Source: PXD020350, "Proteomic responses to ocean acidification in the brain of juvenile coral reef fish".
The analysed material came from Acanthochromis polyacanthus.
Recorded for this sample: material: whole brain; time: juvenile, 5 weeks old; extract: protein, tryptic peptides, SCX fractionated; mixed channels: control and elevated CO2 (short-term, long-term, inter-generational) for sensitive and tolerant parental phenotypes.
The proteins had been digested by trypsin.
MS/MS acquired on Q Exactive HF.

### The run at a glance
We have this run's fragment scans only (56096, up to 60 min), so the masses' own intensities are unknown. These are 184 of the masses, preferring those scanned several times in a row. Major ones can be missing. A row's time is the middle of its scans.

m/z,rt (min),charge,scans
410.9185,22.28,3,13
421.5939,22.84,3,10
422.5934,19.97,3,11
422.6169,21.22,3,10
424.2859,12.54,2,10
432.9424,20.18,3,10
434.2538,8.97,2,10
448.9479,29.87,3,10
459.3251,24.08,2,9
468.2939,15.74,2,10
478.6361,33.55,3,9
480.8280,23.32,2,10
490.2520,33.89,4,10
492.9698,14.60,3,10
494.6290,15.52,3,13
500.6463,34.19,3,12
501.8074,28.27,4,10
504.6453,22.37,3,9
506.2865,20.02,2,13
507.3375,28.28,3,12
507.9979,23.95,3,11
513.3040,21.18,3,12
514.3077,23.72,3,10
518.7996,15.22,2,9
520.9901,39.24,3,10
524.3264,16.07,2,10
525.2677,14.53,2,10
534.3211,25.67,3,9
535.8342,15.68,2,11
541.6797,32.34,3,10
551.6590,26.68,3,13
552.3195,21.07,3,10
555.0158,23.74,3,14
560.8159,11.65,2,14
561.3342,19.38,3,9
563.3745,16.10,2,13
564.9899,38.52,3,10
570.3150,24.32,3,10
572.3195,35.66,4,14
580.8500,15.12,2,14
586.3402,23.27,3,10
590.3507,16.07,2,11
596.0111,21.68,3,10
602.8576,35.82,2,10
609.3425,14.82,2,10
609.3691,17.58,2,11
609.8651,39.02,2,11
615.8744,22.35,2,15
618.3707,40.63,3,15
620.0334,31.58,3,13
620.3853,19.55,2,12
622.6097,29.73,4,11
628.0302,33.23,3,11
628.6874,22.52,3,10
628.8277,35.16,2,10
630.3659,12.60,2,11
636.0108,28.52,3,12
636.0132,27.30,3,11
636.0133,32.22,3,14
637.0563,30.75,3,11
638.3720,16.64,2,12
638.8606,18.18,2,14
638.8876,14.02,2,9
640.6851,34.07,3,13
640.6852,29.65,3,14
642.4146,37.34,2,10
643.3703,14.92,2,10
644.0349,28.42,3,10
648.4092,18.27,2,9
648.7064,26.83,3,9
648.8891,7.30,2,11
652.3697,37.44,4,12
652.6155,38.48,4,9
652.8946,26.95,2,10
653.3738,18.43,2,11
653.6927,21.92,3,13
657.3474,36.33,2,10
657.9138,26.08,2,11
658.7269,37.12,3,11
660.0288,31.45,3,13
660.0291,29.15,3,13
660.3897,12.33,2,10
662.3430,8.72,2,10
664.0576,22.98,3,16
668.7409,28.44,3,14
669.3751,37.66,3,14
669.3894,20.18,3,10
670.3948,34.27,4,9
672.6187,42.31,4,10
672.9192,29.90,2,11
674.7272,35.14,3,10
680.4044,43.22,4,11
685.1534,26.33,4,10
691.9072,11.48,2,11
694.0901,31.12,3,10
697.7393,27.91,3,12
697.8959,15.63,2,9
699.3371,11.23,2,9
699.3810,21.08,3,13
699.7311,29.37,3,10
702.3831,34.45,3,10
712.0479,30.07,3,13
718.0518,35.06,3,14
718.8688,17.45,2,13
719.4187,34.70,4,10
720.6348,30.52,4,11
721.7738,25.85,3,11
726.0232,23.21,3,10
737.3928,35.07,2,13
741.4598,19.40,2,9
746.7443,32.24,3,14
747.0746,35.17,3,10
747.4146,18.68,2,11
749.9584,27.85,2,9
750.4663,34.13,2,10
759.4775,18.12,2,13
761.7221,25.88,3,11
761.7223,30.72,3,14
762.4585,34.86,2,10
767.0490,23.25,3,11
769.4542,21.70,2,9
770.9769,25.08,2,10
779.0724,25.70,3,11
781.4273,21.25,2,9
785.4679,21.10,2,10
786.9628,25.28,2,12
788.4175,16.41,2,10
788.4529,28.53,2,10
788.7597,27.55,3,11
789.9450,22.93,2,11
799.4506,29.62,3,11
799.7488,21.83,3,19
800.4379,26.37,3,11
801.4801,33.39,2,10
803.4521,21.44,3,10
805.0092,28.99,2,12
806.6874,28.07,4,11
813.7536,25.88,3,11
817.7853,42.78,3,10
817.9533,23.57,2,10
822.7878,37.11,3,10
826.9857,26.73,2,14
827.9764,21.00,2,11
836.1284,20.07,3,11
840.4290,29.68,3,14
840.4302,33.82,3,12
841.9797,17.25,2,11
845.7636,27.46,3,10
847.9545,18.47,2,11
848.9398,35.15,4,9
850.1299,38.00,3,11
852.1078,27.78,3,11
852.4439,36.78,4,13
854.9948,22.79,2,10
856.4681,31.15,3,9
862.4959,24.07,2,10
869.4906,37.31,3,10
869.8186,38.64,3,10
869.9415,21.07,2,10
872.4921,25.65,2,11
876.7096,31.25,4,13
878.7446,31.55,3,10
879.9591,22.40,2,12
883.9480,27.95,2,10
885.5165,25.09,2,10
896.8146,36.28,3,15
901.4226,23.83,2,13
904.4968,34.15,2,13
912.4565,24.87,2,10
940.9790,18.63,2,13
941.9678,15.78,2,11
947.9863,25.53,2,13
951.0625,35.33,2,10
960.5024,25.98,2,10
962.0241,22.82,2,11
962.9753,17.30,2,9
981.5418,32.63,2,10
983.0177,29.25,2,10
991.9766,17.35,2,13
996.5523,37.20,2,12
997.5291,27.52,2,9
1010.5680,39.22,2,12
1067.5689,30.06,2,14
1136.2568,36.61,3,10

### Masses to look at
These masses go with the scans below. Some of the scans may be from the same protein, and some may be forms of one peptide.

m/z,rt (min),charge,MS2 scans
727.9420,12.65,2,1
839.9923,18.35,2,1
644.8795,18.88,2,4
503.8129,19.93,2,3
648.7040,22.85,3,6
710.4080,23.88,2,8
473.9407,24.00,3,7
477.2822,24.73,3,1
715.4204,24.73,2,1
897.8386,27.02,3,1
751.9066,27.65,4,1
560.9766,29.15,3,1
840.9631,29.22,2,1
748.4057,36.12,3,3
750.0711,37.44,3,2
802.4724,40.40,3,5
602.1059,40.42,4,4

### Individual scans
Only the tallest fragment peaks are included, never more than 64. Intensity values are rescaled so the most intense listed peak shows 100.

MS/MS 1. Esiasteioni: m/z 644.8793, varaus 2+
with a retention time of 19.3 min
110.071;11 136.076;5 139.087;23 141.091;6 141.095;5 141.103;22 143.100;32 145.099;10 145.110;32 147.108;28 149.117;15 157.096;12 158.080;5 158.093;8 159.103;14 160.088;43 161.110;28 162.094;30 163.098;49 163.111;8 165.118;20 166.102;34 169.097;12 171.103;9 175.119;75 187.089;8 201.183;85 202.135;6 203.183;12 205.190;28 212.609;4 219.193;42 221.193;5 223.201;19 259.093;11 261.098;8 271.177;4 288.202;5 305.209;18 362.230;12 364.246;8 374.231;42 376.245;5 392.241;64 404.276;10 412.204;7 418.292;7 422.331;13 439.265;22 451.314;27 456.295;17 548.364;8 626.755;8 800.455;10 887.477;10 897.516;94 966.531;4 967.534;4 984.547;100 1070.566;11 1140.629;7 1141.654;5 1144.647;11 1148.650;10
Ions assigned: 175.119 (y1+ +R) | 288.202 (y2+ +L) | 456.295 (y4+ +PA) | 800.455 (y8+) | 897.516 (y9+ +P) | 392.241 (b1+ +[+304.2054]-S) | 158.093 (y1-NH3+) | 271.177 (y2-NH3+) | 439.265 (y4-NH3+) | 364.246 (a1+) | 305.209 (intact tag)
Rank 1: [+304.2054]-SPSGSLPALR
P(correct): 0.99
Could also be: none found

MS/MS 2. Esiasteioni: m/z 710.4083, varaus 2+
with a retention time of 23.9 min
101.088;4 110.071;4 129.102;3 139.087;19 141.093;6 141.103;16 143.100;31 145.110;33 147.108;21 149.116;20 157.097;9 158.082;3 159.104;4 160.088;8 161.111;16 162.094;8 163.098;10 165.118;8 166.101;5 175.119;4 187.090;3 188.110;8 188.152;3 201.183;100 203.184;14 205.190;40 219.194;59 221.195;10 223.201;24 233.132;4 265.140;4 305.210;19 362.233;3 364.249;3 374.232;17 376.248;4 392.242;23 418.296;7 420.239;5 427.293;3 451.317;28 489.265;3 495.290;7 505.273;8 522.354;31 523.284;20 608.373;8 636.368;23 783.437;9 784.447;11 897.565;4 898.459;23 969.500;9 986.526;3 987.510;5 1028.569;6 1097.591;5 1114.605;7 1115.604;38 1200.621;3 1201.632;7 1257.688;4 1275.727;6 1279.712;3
Ions assigned: 451.317 (y1+ +K[+304.2054]) | 522.354 (y2+ +A) | 784.447 (y4+ +FD) | 1028.569 (y6+ +ML) | 392.242 (b1+ +[+304.2054]-S) | 523.284 (b2+ +M) | 636.368 (b3+ +L) | 783.437 (b4+ +F) | 898.459 (b5+ +D) | 969.500 (b6+ +A) | 505.273 (b2-H2O+) | 364.249 (a1+) | 495.290 (a2+) | 608.373 (a3+) | 305.210 (intact tag)
Rank 1: [+304.2054]-SMLFDAK[+304.2054]
P(correct): 0.99
Could also be: none found

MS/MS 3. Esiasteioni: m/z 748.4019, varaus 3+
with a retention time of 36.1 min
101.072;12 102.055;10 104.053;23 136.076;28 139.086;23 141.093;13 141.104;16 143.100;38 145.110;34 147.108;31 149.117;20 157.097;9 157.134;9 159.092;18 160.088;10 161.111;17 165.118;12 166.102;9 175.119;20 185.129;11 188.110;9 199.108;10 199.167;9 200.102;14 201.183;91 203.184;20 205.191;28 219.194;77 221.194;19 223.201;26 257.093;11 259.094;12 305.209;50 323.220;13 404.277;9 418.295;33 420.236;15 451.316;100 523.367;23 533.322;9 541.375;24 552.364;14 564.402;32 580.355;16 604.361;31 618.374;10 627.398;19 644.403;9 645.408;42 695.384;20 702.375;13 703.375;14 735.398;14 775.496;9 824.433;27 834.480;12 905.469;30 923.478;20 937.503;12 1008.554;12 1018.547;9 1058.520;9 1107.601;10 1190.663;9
Ions assigned: 451.316 (y1+ +K[+304.2054]) | 580.355 (y2+ +E) | 695.384 (y3+ +D) | 824.433 (y4+ +E) | 937.503 (y5+ +I) | 1008.554 (y6+ +A) | 420.236 (b1+ +[+304.2054]-D) | 533.322 (b2+ +L) | 604.361 (b3+ +A) | 735.398 (b4+ +M) | 923.478 (b6+ +TS) | 1107.601 (b8+ +LA) | 905.469 (b6-H2O+) | 1018.547 (b7-H2O+) | 101.072 (imm. Q) | 102.055 (imm. E) | 104.053 (imm. M)
Rank 1: [+304.2054]-DLAMTSLAQAIEDEK[+304.2054]
P(correct): 0.99
Could also be: none found

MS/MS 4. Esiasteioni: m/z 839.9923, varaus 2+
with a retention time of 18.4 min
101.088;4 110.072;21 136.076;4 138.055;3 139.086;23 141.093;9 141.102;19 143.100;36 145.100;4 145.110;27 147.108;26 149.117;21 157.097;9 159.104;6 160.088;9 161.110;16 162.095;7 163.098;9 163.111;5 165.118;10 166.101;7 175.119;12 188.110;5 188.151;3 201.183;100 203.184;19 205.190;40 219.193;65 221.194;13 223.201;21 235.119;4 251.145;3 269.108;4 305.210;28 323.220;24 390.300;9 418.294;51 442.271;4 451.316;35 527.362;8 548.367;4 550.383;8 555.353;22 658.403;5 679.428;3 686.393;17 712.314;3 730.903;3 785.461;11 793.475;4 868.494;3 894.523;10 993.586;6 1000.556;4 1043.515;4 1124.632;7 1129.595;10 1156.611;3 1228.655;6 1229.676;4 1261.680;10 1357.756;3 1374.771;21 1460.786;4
Ions assigned: 451.316 (y1+ +K[+304.2054]) | 550.383 (y2+ +V) | 679.428 (y3+ +E) | 793.475 (y4+ +N) | 894.523 (y5+ +T) | 993.586 (y6+ +V) | 1124.632 (y7+ +M) | 1261.680 (y8+ +H) | 418.294 (b1+ +[+304.2054]-L) | 555.353 (b2+ +H) | 686.393 (b3+ +M) | 785.461 (b4+ +V) | 1000.556 (b6+ +TN) | 1129.595 (b7+ +E) | 1228.655 (b8+ +V) | 868.494 (b5-H2O+) | 390.300 (a1+) | 527.362 (a2+) | 658.403 (a3+) | 110.072 (imm. H) | 305.210 (intact tag)
Rank 1: [+304.2054]-LHMVTNEVK[+304.2054]
P(correct): 0.99
Could also be: none found

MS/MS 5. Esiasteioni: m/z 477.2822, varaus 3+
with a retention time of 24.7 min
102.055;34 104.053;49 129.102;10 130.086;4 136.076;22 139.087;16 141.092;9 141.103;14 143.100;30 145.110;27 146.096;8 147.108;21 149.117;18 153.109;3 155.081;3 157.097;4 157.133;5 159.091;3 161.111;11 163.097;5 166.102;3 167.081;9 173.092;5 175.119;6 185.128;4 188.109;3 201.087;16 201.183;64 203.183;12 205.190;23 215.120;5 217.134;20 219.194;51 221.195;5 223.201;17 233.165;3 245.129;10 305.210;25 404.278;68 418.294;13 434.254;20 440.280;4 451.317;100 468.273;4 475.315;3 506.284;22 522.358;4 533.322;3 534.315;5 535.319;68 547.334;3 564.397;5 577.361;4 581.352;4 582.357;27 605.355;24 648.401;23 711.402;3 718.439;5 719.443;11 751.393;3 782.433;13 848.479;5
Ions assigned: 451.317 (y1+ +K[+304.2054]) | 582.357 (y2+ +M) | 711.402 (y3+ +E) | 782.433 (y4+ +A) | 404.278 (b1+ +[+304.2054]-V) | 535.319 (b2+ +M) | 648.401 (b3+ +L) | 719.443 (b4+ +A) | 848.479 (b5+ +E) | 102.055 (imm. E) | 104.053 (imm. M) | 305.210 (intact tag)
Rank 1: [+304.2054]-VMLAEMK[+304.2054]
P(correct): 0.99
Could also be: none found

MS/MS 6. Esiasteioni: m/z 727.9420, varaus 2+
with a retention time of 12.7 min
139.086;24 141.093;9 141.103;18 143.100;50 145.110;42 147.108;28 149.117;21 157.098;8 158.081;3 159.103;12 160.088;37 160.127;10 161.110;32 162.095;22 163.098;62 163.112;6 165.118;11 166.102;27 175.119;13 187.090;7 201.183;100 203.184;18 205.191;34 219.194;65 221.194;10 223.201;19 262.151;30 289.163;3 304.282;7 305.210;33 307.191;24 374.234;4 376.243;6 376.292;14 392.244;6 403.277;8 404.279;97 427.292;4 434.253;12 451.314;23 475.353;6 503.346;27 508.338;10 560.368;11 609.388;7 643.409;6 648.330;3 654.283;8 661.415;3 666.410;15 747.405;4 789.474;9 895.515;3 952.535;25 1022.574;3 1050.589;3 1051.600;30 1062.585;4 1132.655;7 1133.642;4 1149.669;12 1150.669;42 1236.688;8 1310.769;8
Ions assigned: 451.314 (y1+ +K[+304.2054]) | 508.338 (y2+ +G) | 609.388 (y3+ +T) | 666.410 (y4+ +G) | 895.515 (y6+ +TQ) | 952.535 (y7+ +G) | 1051.600 (y8+ +V) | 404.279 (b1+ +[+304.2054]-V) | 503.346 (b2+ +V) | 560.368 (b3+ +G) | 661.415 (b4+ +T) | 789.474 (b5+ +Q) | 643.409 (b4-H2O+) | 475.353 (a2+) | 305.210 (intact tag)
Rank 1: [+304.2054]-VVGTQGTGK[+304.2054]
P(correct): 0.99
Could also be: none found

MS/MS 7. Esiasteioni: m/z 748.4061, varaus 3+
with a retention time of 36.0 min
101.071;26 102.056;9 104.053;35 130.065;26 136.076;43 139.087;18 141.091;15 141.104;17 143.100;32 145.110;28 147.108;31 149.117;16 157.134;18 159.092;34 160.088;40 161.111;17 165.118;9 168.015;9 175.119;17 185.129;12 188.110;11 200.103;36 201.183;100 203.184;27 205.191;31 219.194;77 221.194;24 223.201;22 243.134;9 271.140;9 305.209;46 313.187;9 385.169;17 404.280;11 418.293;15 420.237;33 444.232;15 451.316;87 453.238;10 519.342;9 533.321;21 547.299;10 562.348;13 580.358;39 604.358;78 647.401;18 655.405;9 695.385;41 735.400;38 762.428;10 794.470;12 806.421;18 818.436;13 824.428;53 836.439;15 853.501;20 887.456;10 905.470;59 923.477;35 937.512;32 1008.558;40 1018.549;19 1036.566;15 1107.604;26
Same precursor as scan 3 and at about the same time. Recurring here: that scan's b4+, b6+, b8+, y1+, y2+, y3+, y4+ and y5+.
Ions assigned: 451.316 (y1+ +K[+304.2054]) | 580.358 (y2+ +E) | 695.385 (y3+ +D) | 824.428 (y4+ +E) | 937.512 (y5+ +I) | 420.237 (b1+ +[+304.2054]-D) | 533.321 (b2+ +L) | 604.358 (b3+ +A) | 735.400 (b4+ +M) | 836.439 (b5+ +T) | 923.477 (b6+ +S) | 1036.566 (b7+ +L) | 1107.604 (b8+ +A) | 562.348 (y2-H2O+) | 806.421 (y4-H2O+) | 818.436 (b5-H2O+) | 905.470 (b6-H2O+) | 1018.549 (b7-H2O+) | 157.134 (int LA-CO) | 185.129 (int LA) | 200.103 (int AQ) | 243.134 (int IE) | 271.140 (int AQA) | 313.187 (int LAQ) | 101.071 (imm. Q) | 102.056 (imm. E) | 104.053 (imm. M) | 305.209 (intact tag)
Rank 1: [+304.2054]-DLAMTSLAQAIEDEK[+304.2054]
P(correct): 0.99
Could also be: none found

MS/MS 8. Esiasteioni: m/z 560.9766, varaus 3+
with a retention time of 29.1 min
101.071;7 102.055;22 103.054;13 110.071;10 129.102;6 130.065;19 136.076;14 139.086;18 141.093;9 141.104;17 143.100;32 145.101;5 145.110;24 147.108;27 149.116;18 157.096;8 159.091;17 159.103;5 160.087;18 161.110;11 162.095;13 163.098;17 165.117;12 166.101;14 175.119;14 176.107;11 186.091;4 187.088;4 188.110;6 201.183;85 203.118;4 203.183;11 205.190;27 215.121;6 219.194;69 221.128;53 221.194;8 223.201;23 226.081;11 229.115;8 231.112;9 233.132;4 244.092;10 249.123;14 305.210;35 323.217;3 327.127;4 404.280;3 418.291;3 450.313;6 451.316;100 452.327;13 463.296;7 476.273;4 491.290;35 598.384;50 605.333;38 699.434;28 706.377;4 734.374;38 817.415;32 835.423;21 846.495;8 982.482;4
Ions assigned: 451.316 (y1+ +K[+304.2054]) | 598.384 (y2+ +F) | 699.434 (y3+ +T) | 846.495 (y4+ +F) | 491.290 (b1+ +[+304.2054]-W) | 605.333 (b2+ +N) | 734.374 (b3+ +E) | 835.423 (b4+ +T) | 982.482 (b5+ +F) | 817.415 (b4-H2O+) | 463.296 (a1+) | 706.377 (a3+) | 102.055 (imm. E) | 159.091 (imm. W) | 305.210 (intact tag)
Rank 1: [+304.2054]-WNETFTFK[+304.2054]
P(correct): 0.99
Could also be: none found

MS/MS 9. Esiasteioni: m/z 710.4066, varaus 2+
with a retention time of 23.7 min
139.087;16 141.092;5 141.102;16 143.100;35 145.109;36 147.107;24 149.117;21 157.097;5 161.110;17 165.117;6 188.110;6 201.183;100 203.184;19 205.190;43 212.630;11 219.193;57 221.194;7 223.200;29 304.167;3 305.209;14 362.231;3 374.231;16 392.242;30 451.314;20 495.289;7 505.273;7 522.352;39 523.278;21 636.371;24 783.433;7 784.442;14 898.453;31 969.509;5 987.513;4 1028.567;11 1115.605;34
Same precursor as scan 2 and at about the same time. The peaks in common include scan 2's b3+, b4+, b5+, b6+, y1+, y2+, y4+ and y6+.
Ions assigned: 451.314 (y1+ +K[+304.2054]) | 522.352 (y2+ +A) | 784.442 (y4+ +FD) | 1028.567 (y6+ +ML) | 392.242 (b1+ +[+304.2054]-S) | 523.278 (b2+ +M) | 636.371 (b3+ +L) | 783.433 (b4+ +F) | 898.453 (b5+ +D) | 969.509 (b6+ +A) | 505.273 (b2-H2O+) | 495.289 (a2+) | 305.209 (intact tag)
Rank 1: [+304.2054]-SMLFDAK[+304.2054]
P(correct): 0.99
Could also be: none found

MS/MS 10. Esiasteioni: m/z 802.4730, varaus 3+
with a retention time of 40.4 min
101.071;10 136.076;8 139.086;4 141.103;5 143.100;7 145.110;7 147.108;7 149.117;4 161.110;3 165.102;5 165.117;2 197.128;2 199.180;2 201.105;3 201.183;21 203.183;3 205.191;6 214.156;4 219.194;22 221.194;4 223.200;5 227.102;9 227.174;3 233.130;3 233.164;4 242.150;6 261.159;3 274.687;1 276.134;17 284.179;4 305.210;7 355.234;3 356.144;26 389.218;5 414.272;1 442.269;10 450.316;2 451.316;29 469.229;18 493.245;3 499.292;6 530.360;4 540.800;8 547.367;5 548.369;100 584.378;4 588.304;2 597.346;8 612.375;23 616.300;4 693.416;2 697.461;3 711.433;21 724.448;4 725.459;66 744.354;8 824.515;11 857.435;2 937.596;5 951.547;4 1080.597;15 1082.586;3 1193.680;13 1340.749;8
Ions assigned: 451.316 (y1+ +K[+304.2054]) | 548.369 (y2+ +P) | 274.687 (y2++) | 711.433 (y3+ +Y) | 824.515 (y4+ +L) | 937.596 (y5+ +L) | 442.269 (b1+ +[+304.2054]-H) | 499.292 (b2+ +G) | 612.375 (b3+ +I) | 725.459 (b4+ +I) | 951.547 (b6+ +PE) | 1080.597 (b7+ +E) | 540.800 (b7++) | 1193.680 (b8+ +L) | 597.346 (b8++) | 1340.749 (b9+ +F) | 530.360 (y2-H2O+) | 693.416 (y3-H2O+) | 414.272 (a1+) | 584.378 (a3+) | 697.461 (a4+) | 199.180 (int II-CO) | 214.156 (int QL-CO) | 227.102 (int PE) | 227.174 (int II) | 233.164 (int LF-CO) | 242.150 (int QL) | 261.159 (int LF) | 276.134 (int FQ) | 355.234 (int QLL) | 356.144 (int PEE) | 389.218 (int LFQ) | 469.229 (int IPEE) | 616.300 (int PEELF) | 744.354 (int PEELFQ) | 101.071 (imm. Q) | 136.076 (imm. Y) | 305.210 (intact tag)
Rank 1: [+304.2054]-HGIIPEELFQLLYPK[+304.2054]
P(correct): 0.99
Could also be: none found

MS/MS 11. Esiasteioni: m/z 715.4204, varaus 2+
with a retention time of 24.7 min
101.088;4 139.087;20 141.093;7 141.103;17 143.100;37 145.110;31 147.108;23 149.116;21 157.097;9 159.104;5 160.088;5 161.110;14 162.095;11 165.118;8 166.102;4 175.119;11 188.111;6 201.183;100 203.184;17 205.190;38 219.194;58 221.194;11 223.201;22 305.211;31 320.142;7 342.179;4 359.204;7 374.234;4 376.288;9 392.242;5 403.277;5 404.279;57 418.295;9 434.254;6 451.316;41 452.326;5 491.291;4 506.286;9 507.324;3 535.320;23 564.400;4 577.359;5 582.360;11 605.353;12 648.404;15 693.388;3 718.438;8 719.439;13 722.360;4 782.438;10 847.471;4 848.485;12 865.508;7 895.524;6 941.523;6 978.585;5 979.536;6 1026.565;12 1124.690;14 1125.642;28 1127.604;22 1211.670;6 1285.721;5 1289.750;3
Same neutral mass as scan 5, at another charge and at about the same time. The peaks in common include that scan's b1+, b2+, b3+, b4+, b5+, y1+, y2+ and y4+.
Ions assigned: 451.316 (y1+ +K[+304.2054]) | 582.360 (y2+ +M) | 782.438 (y4+ +AE) | 895.524 (y5+ +L) | 1026.565 (y6+ +M) | 404.279 (b1+ +[+304.2054]-V) | 535.320 (b2+ +M) | 648.404 (b3+ +L) | 719.439 (b4+ +A) | 848.485 (b5+ +E) | 979.536 (b6+ +M) | 693.388 (y3-H2O+) | 376.288 (a1+) | 507.324 (a2+) | 305.211 (intact tag)
Rank 1: [+304.2054]-VMLAEMK[+304.2054]
P(correct): 0.99
Could also be: none found

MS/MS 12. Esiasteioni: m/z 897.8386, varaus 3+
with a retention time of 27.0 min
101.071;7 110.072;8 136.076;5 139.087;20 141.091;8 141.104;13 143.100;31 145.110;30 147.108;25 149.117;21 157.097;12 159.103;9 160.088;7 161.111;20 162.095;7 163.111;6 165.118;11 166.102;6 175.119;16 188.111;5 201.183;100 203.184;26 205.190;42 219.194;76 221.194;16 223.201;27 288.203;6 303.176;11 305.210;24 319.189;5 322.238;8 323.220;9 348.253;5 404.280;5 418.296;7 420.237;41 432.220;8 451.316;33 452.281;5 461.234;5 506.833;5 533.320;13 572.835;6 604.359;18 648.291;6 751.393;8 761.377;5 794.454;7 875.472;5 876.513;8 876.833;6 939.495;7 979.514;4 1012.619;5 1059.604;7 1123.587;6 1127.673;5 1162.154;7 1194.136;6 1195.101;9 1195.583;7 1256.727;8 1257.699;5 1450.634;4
Relative to scan 7, this peptide measures about 448.30 Da heavier. Shared peaks include that scan's b1+, b2+, b3+ and y1+.
Ions assigned: 451.316 (y1+ +K[+304.2054]) | 506.833 (y3++ +EK[+304.2054]) | 1127.673 (y4+ +D) | 1256.727 (y5+ +E) | 420.237 (b1+ +[+304.2054]-D) | 533.320 (b2+ +L) | 604.359 (b3+ +A) | 751.393 (b4+ +M[+15.9949]) | 1123.587 (b8+) | 875.472 (b6-CH4SO+) | 101.071 (imm. Q) | 305.210 (intact tag)
Rank 1: [+304.2054]-DLAM[+15.9949]TSLAQAIEDEK[+304.2054]K[+304.2054]
P(correct): 0.99
Could also be: none found

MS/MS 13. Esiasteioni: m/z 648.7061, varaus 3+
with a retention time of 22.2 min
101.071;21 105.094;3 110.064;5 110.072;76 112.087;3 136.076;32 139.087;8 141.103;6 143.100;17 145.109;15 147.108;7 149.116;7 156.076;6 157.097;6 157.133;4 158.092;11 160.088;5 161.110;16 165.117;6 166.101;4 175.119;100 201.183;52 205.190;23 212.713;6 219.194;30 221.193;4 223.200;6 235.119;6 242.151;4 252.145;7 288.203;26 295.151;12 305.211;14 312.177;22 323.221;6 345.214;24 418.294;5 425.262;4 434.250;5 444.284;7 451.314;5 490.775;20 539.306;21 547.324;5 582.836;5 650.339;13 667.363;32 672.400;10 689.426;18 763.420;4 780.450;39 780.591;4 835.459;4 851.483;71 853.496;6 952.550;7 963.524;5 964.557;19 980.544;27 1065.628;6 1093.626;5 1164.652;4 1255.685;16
Ions assigned: 175.119 (y1+ +R) | 312.177 (y2+ +H) | 425.262 (y3+ +L) | 539.306 (y4+ +N) | 667.363 (y5+ +Q) | 780.450 (y6+ +L) | 851.483 (y7+ +A) | 964.557 (y8+ +I) | 1255.685 (y10+ +YQ) | 689.426 (b3+ +[+304.2054]-RLD) | 345.214 (b3++) | 980.544 (b5+ +YQ) | 490.775 (b5++) | 1093.626 (b6+ +I) | 547.324 (b6++) | 1164.652 (b7+ +A) | 582.836 (b7++) | 158.092 (y1-NH3+) | 295.151 (y2-NH3+) | 650.339 (y5-NH3+) | 763.420 (y6-NH3+) | 672.400 (b3-NH3+) | 835.459 (b4-NH3+) | 963.524 (b5-NH3+) | 952.550 (a5+) | 1065.628 (a6+) | 242.151 (int QI) | 101.071 (imm. Q) | 110.072 (imm. H) | 112.087 (imm. R-NH3) | 136.076 (imm. Y) | 305.211 (intact tag)
Rank 1: [+304.2054]-RLDYQIALQNLHR
P(correct): 0.99
Could also be: none found

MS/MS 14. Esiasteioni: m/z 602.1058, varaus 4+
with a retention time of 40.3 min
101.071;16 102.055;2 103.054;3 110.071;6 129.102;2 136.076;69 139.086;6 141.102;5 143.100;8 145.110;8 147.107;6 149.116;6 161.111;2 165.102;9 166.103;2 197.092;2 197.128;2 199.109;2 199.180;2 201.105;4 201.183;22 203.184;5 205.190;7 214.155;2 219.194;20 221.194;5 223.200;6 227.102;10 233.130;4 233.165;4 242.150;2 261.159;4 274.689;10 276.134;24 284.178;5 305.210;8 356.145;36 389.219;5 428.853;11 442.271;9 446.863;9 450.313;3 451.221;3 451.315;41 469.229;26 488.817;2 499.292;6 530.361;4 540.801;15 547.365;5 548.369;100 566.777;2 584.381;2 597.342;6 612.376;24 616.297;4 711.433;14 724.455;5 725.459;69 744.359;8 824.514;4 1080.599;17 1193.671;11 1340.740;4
The same neutral mass as scan 10, at another charge and at about the same time. Shared peaks include that scan's b8+, b8++, b9+, y1+, y2+, y2++, y3+ and y4+.
Ions assigned: 451.315 (y1+ +K[+304.2054]) | 548.369 (y2+ +P) | 274.689 (y2++) | 711.433 (y3+ +Y) | 824.514 (y4+ +L) | 442.271 (b1+ +[+304.2054]-H) | 499.292 (b2+ +G) | 612.376 (b3+ +I) | 725.459 (b4+ +I) | 1080.599 (b7+ +PEE) | 540.801 (b7++) | 1193.671 (b8+ +L) | 597.342 (b8++) | 1340.740 (b9+ +F) | 530.361 (y2-H2O+) | 584.381 (a3+) | 199.109 (int PE-CO) | 214.155 (int QL-CO) | 227.102 (int PE) | 233.165 (int LF-CO) | 242.150 (int QL) | 261.159 (int LF) | 276.134 (int FQ) | 356.145 (int PEE) | 389.219 (int LFQ) | 469.229 (int IPEE) | 616.297 (int PEELF) | 744.359 (int PEELFQ) | 101.071 (imm. Q) | 102.055 (imm. E) | 110.071 (imm. H) | 136.076 (imm. Y) | 305.210 (intact tag)
Rank 1: [+304.2054]-HGIIPEELFQLLYPK[+304.2054]
P(correct): 0.99
Could also be: none found

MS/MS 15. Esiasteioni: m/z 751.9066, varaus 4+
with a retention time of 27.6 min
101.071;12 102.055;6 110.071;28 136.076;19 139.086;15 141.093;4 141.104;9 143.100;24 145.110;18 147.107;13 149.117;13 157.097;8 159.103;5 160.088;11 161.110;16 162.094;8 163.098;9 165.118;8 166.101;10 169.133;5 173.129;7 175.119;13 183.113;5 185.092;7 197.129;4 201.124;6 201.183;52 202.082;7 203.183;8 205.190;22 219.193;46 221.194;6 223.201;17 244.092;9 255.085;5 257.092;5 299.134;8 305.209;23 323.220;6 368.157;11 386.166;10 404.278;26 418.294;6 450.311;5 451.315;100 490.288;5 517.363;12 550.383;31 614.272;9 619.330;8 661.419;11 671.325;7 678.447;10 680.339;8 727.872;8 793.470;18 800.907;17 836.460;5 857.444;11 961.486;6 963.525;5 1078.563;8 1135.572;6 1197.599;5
Ions assigned: 451.315 (y1+ +K[+304.2054]) | 550.383 (y2+ +V) | 678.447 (y3+ +Q) | 793.470 (y4+ +D) | 404.278 (b1+ +[+304.2054]-V) | 517.363 (b2+ +I) | 963.525 (b6+) | 1078.563 (b7+ +D) | 1135.572 (b8+ +G) | 680.339 (b10++ +HS) | 800.907 (b12++ +IQ) | 857.444 (b13++ +L) | 661.419 (y3-NH3+) | 671.325 (b10-H2O++) | 727.872 (b11-H2O++) | 299.134 (int PSN) | 386.166 (int PSNS) | 614.272 (int PSNSLD) | 101.071 (imm. Q) | 102.055 (imm. E) | 110.071 (imm. H) | 305.209 (intact tag)
Rank 1: [+304.2054]-VITETDDGHSIQLPSNSLDQVK[+304.2054]
P(correct): 0.99
Could also be: none found

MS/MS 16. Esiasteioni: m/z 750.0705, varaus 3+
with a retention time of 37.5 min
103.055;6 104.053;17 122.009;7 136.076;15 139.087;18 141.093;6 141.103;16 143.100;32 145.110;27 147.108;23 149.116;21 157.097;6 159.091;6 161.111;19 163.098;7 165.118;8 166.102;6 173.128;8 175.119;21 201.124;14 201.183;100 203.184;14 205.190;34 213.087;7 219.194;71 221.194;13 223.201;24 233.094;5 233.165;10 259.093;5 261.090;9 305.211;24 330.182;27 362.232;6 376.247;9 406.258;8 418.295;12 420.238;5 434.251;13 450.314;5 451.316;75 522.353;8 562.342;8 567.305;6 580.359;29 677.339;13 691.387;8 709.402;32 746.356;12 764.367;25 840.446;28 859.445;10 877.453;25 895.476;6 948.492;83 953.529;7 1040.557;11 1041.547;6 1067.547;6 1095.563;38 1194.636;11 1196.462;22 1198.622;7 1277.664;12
Ions assigned: 451.316 (y1+ +K[+304.2054]) | 580.359 (y2+ +E) | 709.402 (y3+ +E) | 840.446 (y4+ +M) | 953.529 (y5+ +L) | 1040.557 (y6+ +S) | 434.251 (b1+ +[+304.2054]-E) | 677.339 (b4+ +GAD) | 764.367 (b5+ +S) | 877.453 (b6+ +L) | 948.492 (b7+ +A) | 1095.563 (b8+ +F) | 562.342 (y2-H2O+) | 691.387 (y3-H2O+) | 746.356 (b5-H2O+) | 859.445 (b6-H2O+) | 1277.664 (b10-H2O+) | 406.258 (a1+) | 104.053 (imm. M) | 305.211 (intact tag)
Rank 1: [+304.2054]-EGADSLAFISLMEEK[+304.2054]
P(correct): 0.99
Could also be: none found

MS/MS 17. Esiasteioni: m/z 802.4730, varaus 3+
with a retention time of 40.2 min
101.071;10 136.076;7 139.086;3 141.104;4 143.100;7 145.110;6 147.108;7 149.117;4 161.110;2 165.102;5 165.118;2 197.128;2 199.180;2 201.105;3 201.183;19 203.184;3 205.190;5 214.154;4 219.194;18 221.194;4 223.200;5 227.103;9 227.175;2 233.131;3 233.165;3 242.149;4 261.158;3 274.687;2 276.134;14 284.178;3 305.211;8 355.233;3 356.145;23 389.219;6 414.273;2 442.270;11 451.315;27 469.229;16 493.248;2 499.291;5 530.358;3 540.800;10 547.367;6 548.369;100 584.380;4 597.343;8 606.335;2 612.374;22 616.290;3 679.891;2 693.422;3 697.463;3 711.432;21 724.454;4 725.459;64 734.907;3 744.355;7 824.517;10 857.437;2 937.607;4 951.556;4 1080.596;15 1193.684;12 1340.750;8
Same precursor as scan 10 and at about the same time. The peaks in common include that scan's b8++, b9+, y1+, y2+, y2++, y3+, y4+ and y5+.
Ions assigned: 451.315 (y1+ +K[+304.2054]) | 548.369 (y2+ +P) | 274.687 (y2++) | 711.432 (y3+ +Y) | 824.517 (y4+ +L) | 937.607 (y5+ +L) | 442.270 (b1+ +[+304.2054]-H) | 499.291 (b2+ +G) | 612.374 (b3+ +I) | 725.459 (b4+ +I) | 951.556 (b6+ +PE) | 1080.596 (b7+ +E) | 540.800 (b7++) | 1193.684 (b8+ +L) | 597.343 (b8++) | 1340.750 (b9+ +F) | 734.907 (b10++ +Q) | 530.358 (y2-H2O+) | 693.422 (y3-H2O+) | 414.273 (a1+) | 584.380 (a3+) | 697.463 (a4+) | 199.180 (int II-CO) | 214.154 (int QL-CO) | 227.103 (int PE) | 227.175 (int II) | 233.165 (int LF-CO) | 242.149 (int QL) | 261.158 (int LF) | 276.134 (int FQ) | 355.233 (int QLL) | 356.145 (int PEE) | 389.219 (int LFQ) | 469.229 (int IPEE) | 744.355 (int PEELFQ) | 101.071 (imm. Q) | 136.076 (imm. Y) | 305.211 (intact tag)
Rank 1: [+304.2054]-HGIIPEELFQLLYPK[+304.2054]
P(correct): 0.99
Could also be: none found

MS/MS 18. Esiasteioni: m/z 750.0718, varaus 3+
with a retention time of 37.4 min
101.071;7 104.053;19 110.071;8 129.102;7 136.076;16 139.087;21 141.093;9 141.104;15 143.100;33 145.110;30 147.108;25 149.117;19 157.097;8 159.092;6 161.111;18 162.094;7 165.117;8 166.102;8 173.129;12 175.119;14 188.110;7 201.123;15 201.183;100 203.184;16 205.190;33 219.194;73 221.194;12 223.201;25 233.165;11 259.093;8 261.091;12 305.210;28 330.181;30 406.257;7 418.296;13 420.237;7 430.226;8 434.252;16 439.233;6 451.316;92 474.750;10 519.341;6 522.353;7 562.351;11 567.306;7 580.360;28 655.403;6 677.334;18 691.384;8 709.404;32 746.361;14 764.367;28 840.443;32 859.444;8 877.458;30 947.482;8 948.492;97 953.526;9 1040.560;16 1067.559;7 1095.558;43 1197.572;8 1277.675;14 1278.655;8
The same precursor as scan 16 and at about the same time. The peaks in common include that scan's b7+, b8+, y1+, y2+, y3+, y4+, y5+ and y6+.
Ions assigned: 451.316 (y1+ +K[+304.2054]) | 580.360 (y2+ +E) | 709.404 (y3+ +E) | 840.443 (y4+ +M) | 953.526 (y5+ +L) | 1040.560 (y6+ +S) | 434.252 (b1+ +[+304.2054]-E) | 677.334 (b4+ +GAD) | 764.367 (b5+ +S) | 877.458 (b6+ +L) | 948.492 (b7+ +A) | 1095.558 (b8+ +F) | 562.351 (y2-H2O+) | 691.384 (y3-H2O+) | 746.361 (b5-H2O+) | 859.444 (b6-H2O+) | 1277.675 (b10-H2O+) | 406.257 (a1+) | 1067.559 (a8+) | 173.129 (int SL-CO) | 201.123 (int SL) | 259.093 (int EE) | 261.091 (int ME) | 104.053 (imm. M) | 305.210 (intact tag)
Rank 1: [+304.2054]-EGADSLAFISLMEEK[+304.2054]
P(correct): 0.99
Could also be: none found

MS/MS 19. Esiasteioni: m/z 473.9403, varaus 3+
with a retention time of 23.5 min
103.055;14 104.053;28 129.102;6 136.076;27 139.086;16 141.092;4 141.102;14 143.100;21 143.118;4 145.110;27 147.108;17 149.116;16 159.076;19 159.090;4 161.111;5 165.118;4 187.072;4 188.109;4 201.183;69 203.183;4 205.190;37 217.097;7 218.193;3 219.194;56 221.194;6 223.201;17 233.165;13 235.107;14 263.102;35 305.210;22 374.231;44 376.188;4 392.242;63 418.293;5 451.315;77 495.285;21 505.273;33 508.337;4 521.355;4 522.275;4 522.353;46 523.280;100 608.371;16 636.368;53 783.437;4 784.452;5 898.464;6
Same neutral mass as scan 9, at another charge and at about the same time. The peaks in common include scan 9's b1+, b2+, b3+, b4+, b5+, y1+, y2+ and y4+.
Ions assigned: 451.315 (y1+ +K[+304.2054]) | 522.353 (y2+ +A) | 784.452 (y4+ +FD) | 392.242 (b1+ +[+304.2054]-S) | 523.280 (b2+ +M) | 636.368 (b3+ +L) | 783.437 (b4+ +F) | 898.464 (b5+ +D) | 505.273 (b2-H2O+) | 495.285 (a2+) | 608.371 (a3+) | 159.076 (int DA-CO) | 187.072 (int DA) | 235.107 (int FD-CO) | 263.102 (int FD) | 376.188 (int LFD) | 104.053 (imm. M) | 305.210 (intact tag)
Rank 1: [+304.2054]-SMLFDAK[+304.2054]
P(correct): 0.99
Could also be: none found

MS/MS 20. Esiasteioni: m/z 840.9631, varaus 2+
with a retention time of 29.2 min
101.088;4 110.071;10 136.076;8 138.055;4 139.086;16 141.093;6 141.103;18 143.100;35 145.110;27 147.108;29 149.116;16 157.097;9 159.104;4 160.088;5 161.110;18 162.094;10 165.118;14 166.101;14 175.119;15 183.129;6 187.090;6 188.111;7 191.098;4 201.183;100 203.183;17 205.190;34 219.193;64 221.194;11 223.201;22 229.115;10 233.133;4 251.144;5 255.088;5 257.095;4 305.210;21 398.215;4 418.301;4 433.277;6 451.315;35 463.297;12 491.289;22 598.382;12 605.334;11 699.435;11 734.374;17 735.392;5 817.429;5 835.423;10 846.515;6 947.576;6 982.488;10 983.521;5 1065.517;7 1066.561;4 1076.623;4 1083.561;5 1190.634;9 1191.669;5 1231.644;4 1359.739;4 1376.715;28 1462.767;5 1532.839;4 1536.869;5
The same neutral mass as scan 8, in a different charge state and at about the same time. Recurring here: scan 8's b1+, b2+, b3+, b4+, b5+, y1+, y2+ and y3+.
Ions assigned: 451.315 (y1+ +K[+304.2054]) | 598.382 (y2+ +F) | 699.435 (y3+ +T) | 1190.634 (y7+) | 491.289 (b1+ +[+304.2054]-W) | 605.334 (b2+ +N) | 734.374 (b3+ +E) | 835.423 (b4+ +T) | 982.488 (b5+ +F) | 1065.517 (b6-H2O+) | 463.297 (a1+) | 305.210 (intact tag)
Rank 1: [+304.2054]-WNETFTFK[+304.2054]
P(correct): 0.99
Could also be: none found

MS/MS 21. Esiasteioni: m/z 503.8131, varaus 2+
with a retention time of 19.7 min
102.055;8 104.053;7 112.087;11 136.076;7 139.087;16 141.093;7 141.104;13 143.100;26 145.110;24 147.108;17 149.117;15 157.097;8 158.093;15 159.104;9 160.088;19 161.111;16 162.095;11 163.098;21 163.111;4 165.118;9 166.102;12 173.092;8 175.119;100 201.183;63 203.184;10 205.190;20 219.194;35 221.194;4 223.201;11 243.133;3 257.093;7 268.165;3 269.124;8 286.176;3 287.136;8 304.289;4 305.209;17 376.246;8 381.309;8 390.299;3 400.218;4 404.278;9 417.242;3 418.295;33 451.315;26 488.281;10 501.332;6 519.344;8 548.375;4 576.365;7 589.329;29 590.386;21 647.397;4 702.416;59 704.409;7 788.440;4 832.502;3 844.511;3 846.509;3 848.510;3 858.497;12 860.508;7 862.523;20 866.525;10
Ions assigned: no ion series assigned
Rank 1: no peptide assigned

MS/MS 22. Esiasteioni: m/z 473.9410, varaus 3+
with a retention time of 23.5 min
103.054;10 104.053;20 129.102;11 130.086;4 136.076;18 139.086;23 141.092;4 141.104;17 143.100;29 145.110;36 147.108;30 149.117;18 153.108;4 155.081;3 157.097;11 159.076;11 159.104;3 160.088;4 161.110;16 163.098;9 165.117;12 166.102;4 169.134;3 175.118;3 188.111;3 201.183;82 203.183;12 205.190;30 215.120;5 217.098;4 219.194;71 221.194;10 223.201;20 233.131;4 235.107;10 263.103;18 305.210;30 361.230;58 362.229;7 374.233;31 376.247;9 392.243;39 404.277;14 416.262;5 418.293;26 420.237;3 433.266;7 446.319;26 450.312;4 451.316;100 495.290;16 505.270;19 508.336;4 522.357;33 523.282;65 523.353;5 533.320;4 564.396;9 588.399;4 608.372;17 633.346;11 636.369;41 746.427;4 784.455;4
The same neutral mass as scan 2, in a different charge state and at about the same time. Shared peaks include scan 2's b1+, b2+, b3+, y1+, y2+ and y4+.
Ions assigned: 451.316 (y1+ +K[+304.2054]) | 522.357 (y2+ +A) | 784.455 (y4+ +FD) | 392.243 (b1+ +[+304.2054]-S) | 523.282 (b2+ +M) | 636.369 (b3+ +L) | 505.270 (b2-H2O+) | 495.290 (a2+) | 608.372 (a3+) | 104.053 (imm. M) | 305.210 (intact tag)
Rank 1: [+304.2054]-SMLFDAK[+304.2054]
P(correct): 0.98
Could also be: none found

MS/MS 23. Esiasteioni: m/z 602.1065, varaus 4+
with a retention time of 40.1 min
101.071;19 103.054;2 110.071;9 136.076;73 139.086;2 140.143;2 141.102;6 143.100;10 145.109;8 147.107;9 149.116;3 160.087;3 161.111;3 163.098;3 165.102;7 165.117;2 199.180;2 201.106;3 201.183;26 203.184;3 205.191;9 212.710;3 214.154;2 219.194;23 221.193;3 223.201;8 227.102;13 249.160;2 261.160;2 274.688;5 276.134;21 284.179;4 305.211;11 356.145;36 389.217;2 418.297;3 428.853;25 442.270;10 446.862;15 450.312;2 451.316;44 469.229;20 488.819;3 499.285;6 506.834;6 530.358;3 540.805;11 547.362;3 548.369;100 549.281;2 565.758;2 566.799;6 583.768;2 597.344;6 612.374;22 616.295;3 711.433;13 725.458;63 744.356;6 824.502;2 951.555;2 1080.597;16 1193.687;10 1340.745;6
The same neutral mass as scan 10, at another charge and at about the same time. The peaks in common include scan 10's b7++, b8+, b8++, b9+, y1+, y2+, y2++ and y3+.
Ions assigned: 451.316 (y1+ +K[+304.2054]) | 548.369 (y2+ +P) | 274.688 (y2++) | 711.433 (y3+ +Y) | 442.270 (b1+ +[+304.2054]-H) | 612.374 (b3+ +GI) | 725.458 (b4+ +I) | 951.555 (b6+ +PE) | 1080.597 (b7+ +E) | 540.805 (b7++) | 1193.687 (b8+ +L) | 597.344 (b8++) | 1340.745 (b9+ +F) | 530.358 (y2-H2O+) | 227.102 (int PE) | 261.160 (int LF) | 276.134 (int FQ) | 356.145 (int PEE) | 389.217 (int LFQ) | 469.229 (int IPEE) | 616.295 (int PEELF) | 744.356 (int PEELFQ) | 101.071 (imm. Q) | 110.071 (imm. H) | 136.076 (imm. Y) | 305.211 (intact tag)
Rank 1: [+304.2054]-HGIIPEELFQLLYPK[+304.2054]
P(correct): 0.99
Could also be: none found

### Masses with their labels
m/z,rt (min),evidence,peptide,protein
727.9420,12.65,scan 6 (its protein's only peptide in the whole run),[+304.2054]-VVGTQGTGK[+304.2054],Tripeptidyl-peptidase 1 (A0A3Q1GQF5) (rests on one peptide)
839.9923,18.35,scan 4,[+304.2054]-LHMVTNEVK[+304.2054],ATP synthase subunit b (A0A3Q1FXG5)
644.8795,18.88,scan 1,[+304.2054]-SPSGSLPALR,Metaxin (A0A3Q1FVF1)
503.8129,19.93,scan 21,not assigned,-
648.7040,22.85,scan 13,[+304.2054]-RLDYQIALQNLHR,ATP synthase subunit b (A0A3Q1FXG5)
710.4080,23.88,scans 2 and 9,[+304.2054]-SMLFDAK[+304.2054],ATP synthase subunit b (A0A3Q1FXG5)
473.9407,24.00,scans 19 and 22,[+304.2054]-SMLFDAK[+304.2054],ATP synthase subunit b (A0A3Q1FXG5)
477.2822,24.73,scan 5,[+304.2054]-VMLAEMK[+304.2054],Protein kinase C (A0A3Q1EAM3)
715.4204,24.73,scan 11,[+304.2054]-VMLAEMK[+304.2054],Protein kinase C (A0A3Q1EAM3)
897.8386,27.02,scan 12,[+304.2054]-DLAM[+15.9949]TSLAQAIEDEK[+304.2054]K[+304.2054],ATP synthase subunit b (A0A3Q1FXG5)
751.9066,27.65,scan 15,[+304.2054]-VITETDDGHSIQLPSNSLDQVK[+304.2054],Protein kinase C (A0A3Q1EAM3)
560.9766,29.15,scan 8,[+304.2054]-WNETFTFK[+304.2054],Protein kinase C (A0A3Q1EAM3)
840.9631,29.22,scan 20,[+304.2054]-WNETFTFK[+304.2054],Protein kinase C (A0A3Q1EAM3)
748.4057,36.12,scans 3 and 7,[+304.2054]-DLAMTSLAQAIEDEK[+304.2054],ATP synthase subunit b (A0A3Q1FXG5)
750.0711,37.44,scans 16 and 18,[+304.2054]-EGADSLAFISLMEEK[+304.2054],Metaxin (A0A3Q1FVF1)
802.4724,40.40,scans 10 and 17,[+304.2054]-HGIIPEELFQLLYPK[+304.2054],ATP synthase subunit b (A0A3Q1FXG5)
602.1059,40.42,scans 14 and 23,[+304.2054]-HGIIPEELFQLLYPK[+304.2054],ATP synthase subunit b (A0A3Q1FXG5)

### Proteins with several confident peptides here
- Scans 1, 16 and 18: 2 peptides of Metaxin (A0A3Q1FVF1). These scans cover residues 48-57 and 89-103 of its 323 residues.
- Scans 2, 3, 4, 7, 9, 10, 12, 13, 14, 17, 19, 22 and 23: 6 peptides of ATP synthase subunit b (A0A3Q1FXG5). These scans cover residues 52-66, 136-151, 160-166, 182-190 and 192-204 of its 252 residues.
- Scans 5, 8, 11, 15 and 20: 3 peptides of Protein kinase C (A0A3Q1EAM3). These scans cover residues 221-228, 322-343 and 361-367 of its 687 residues.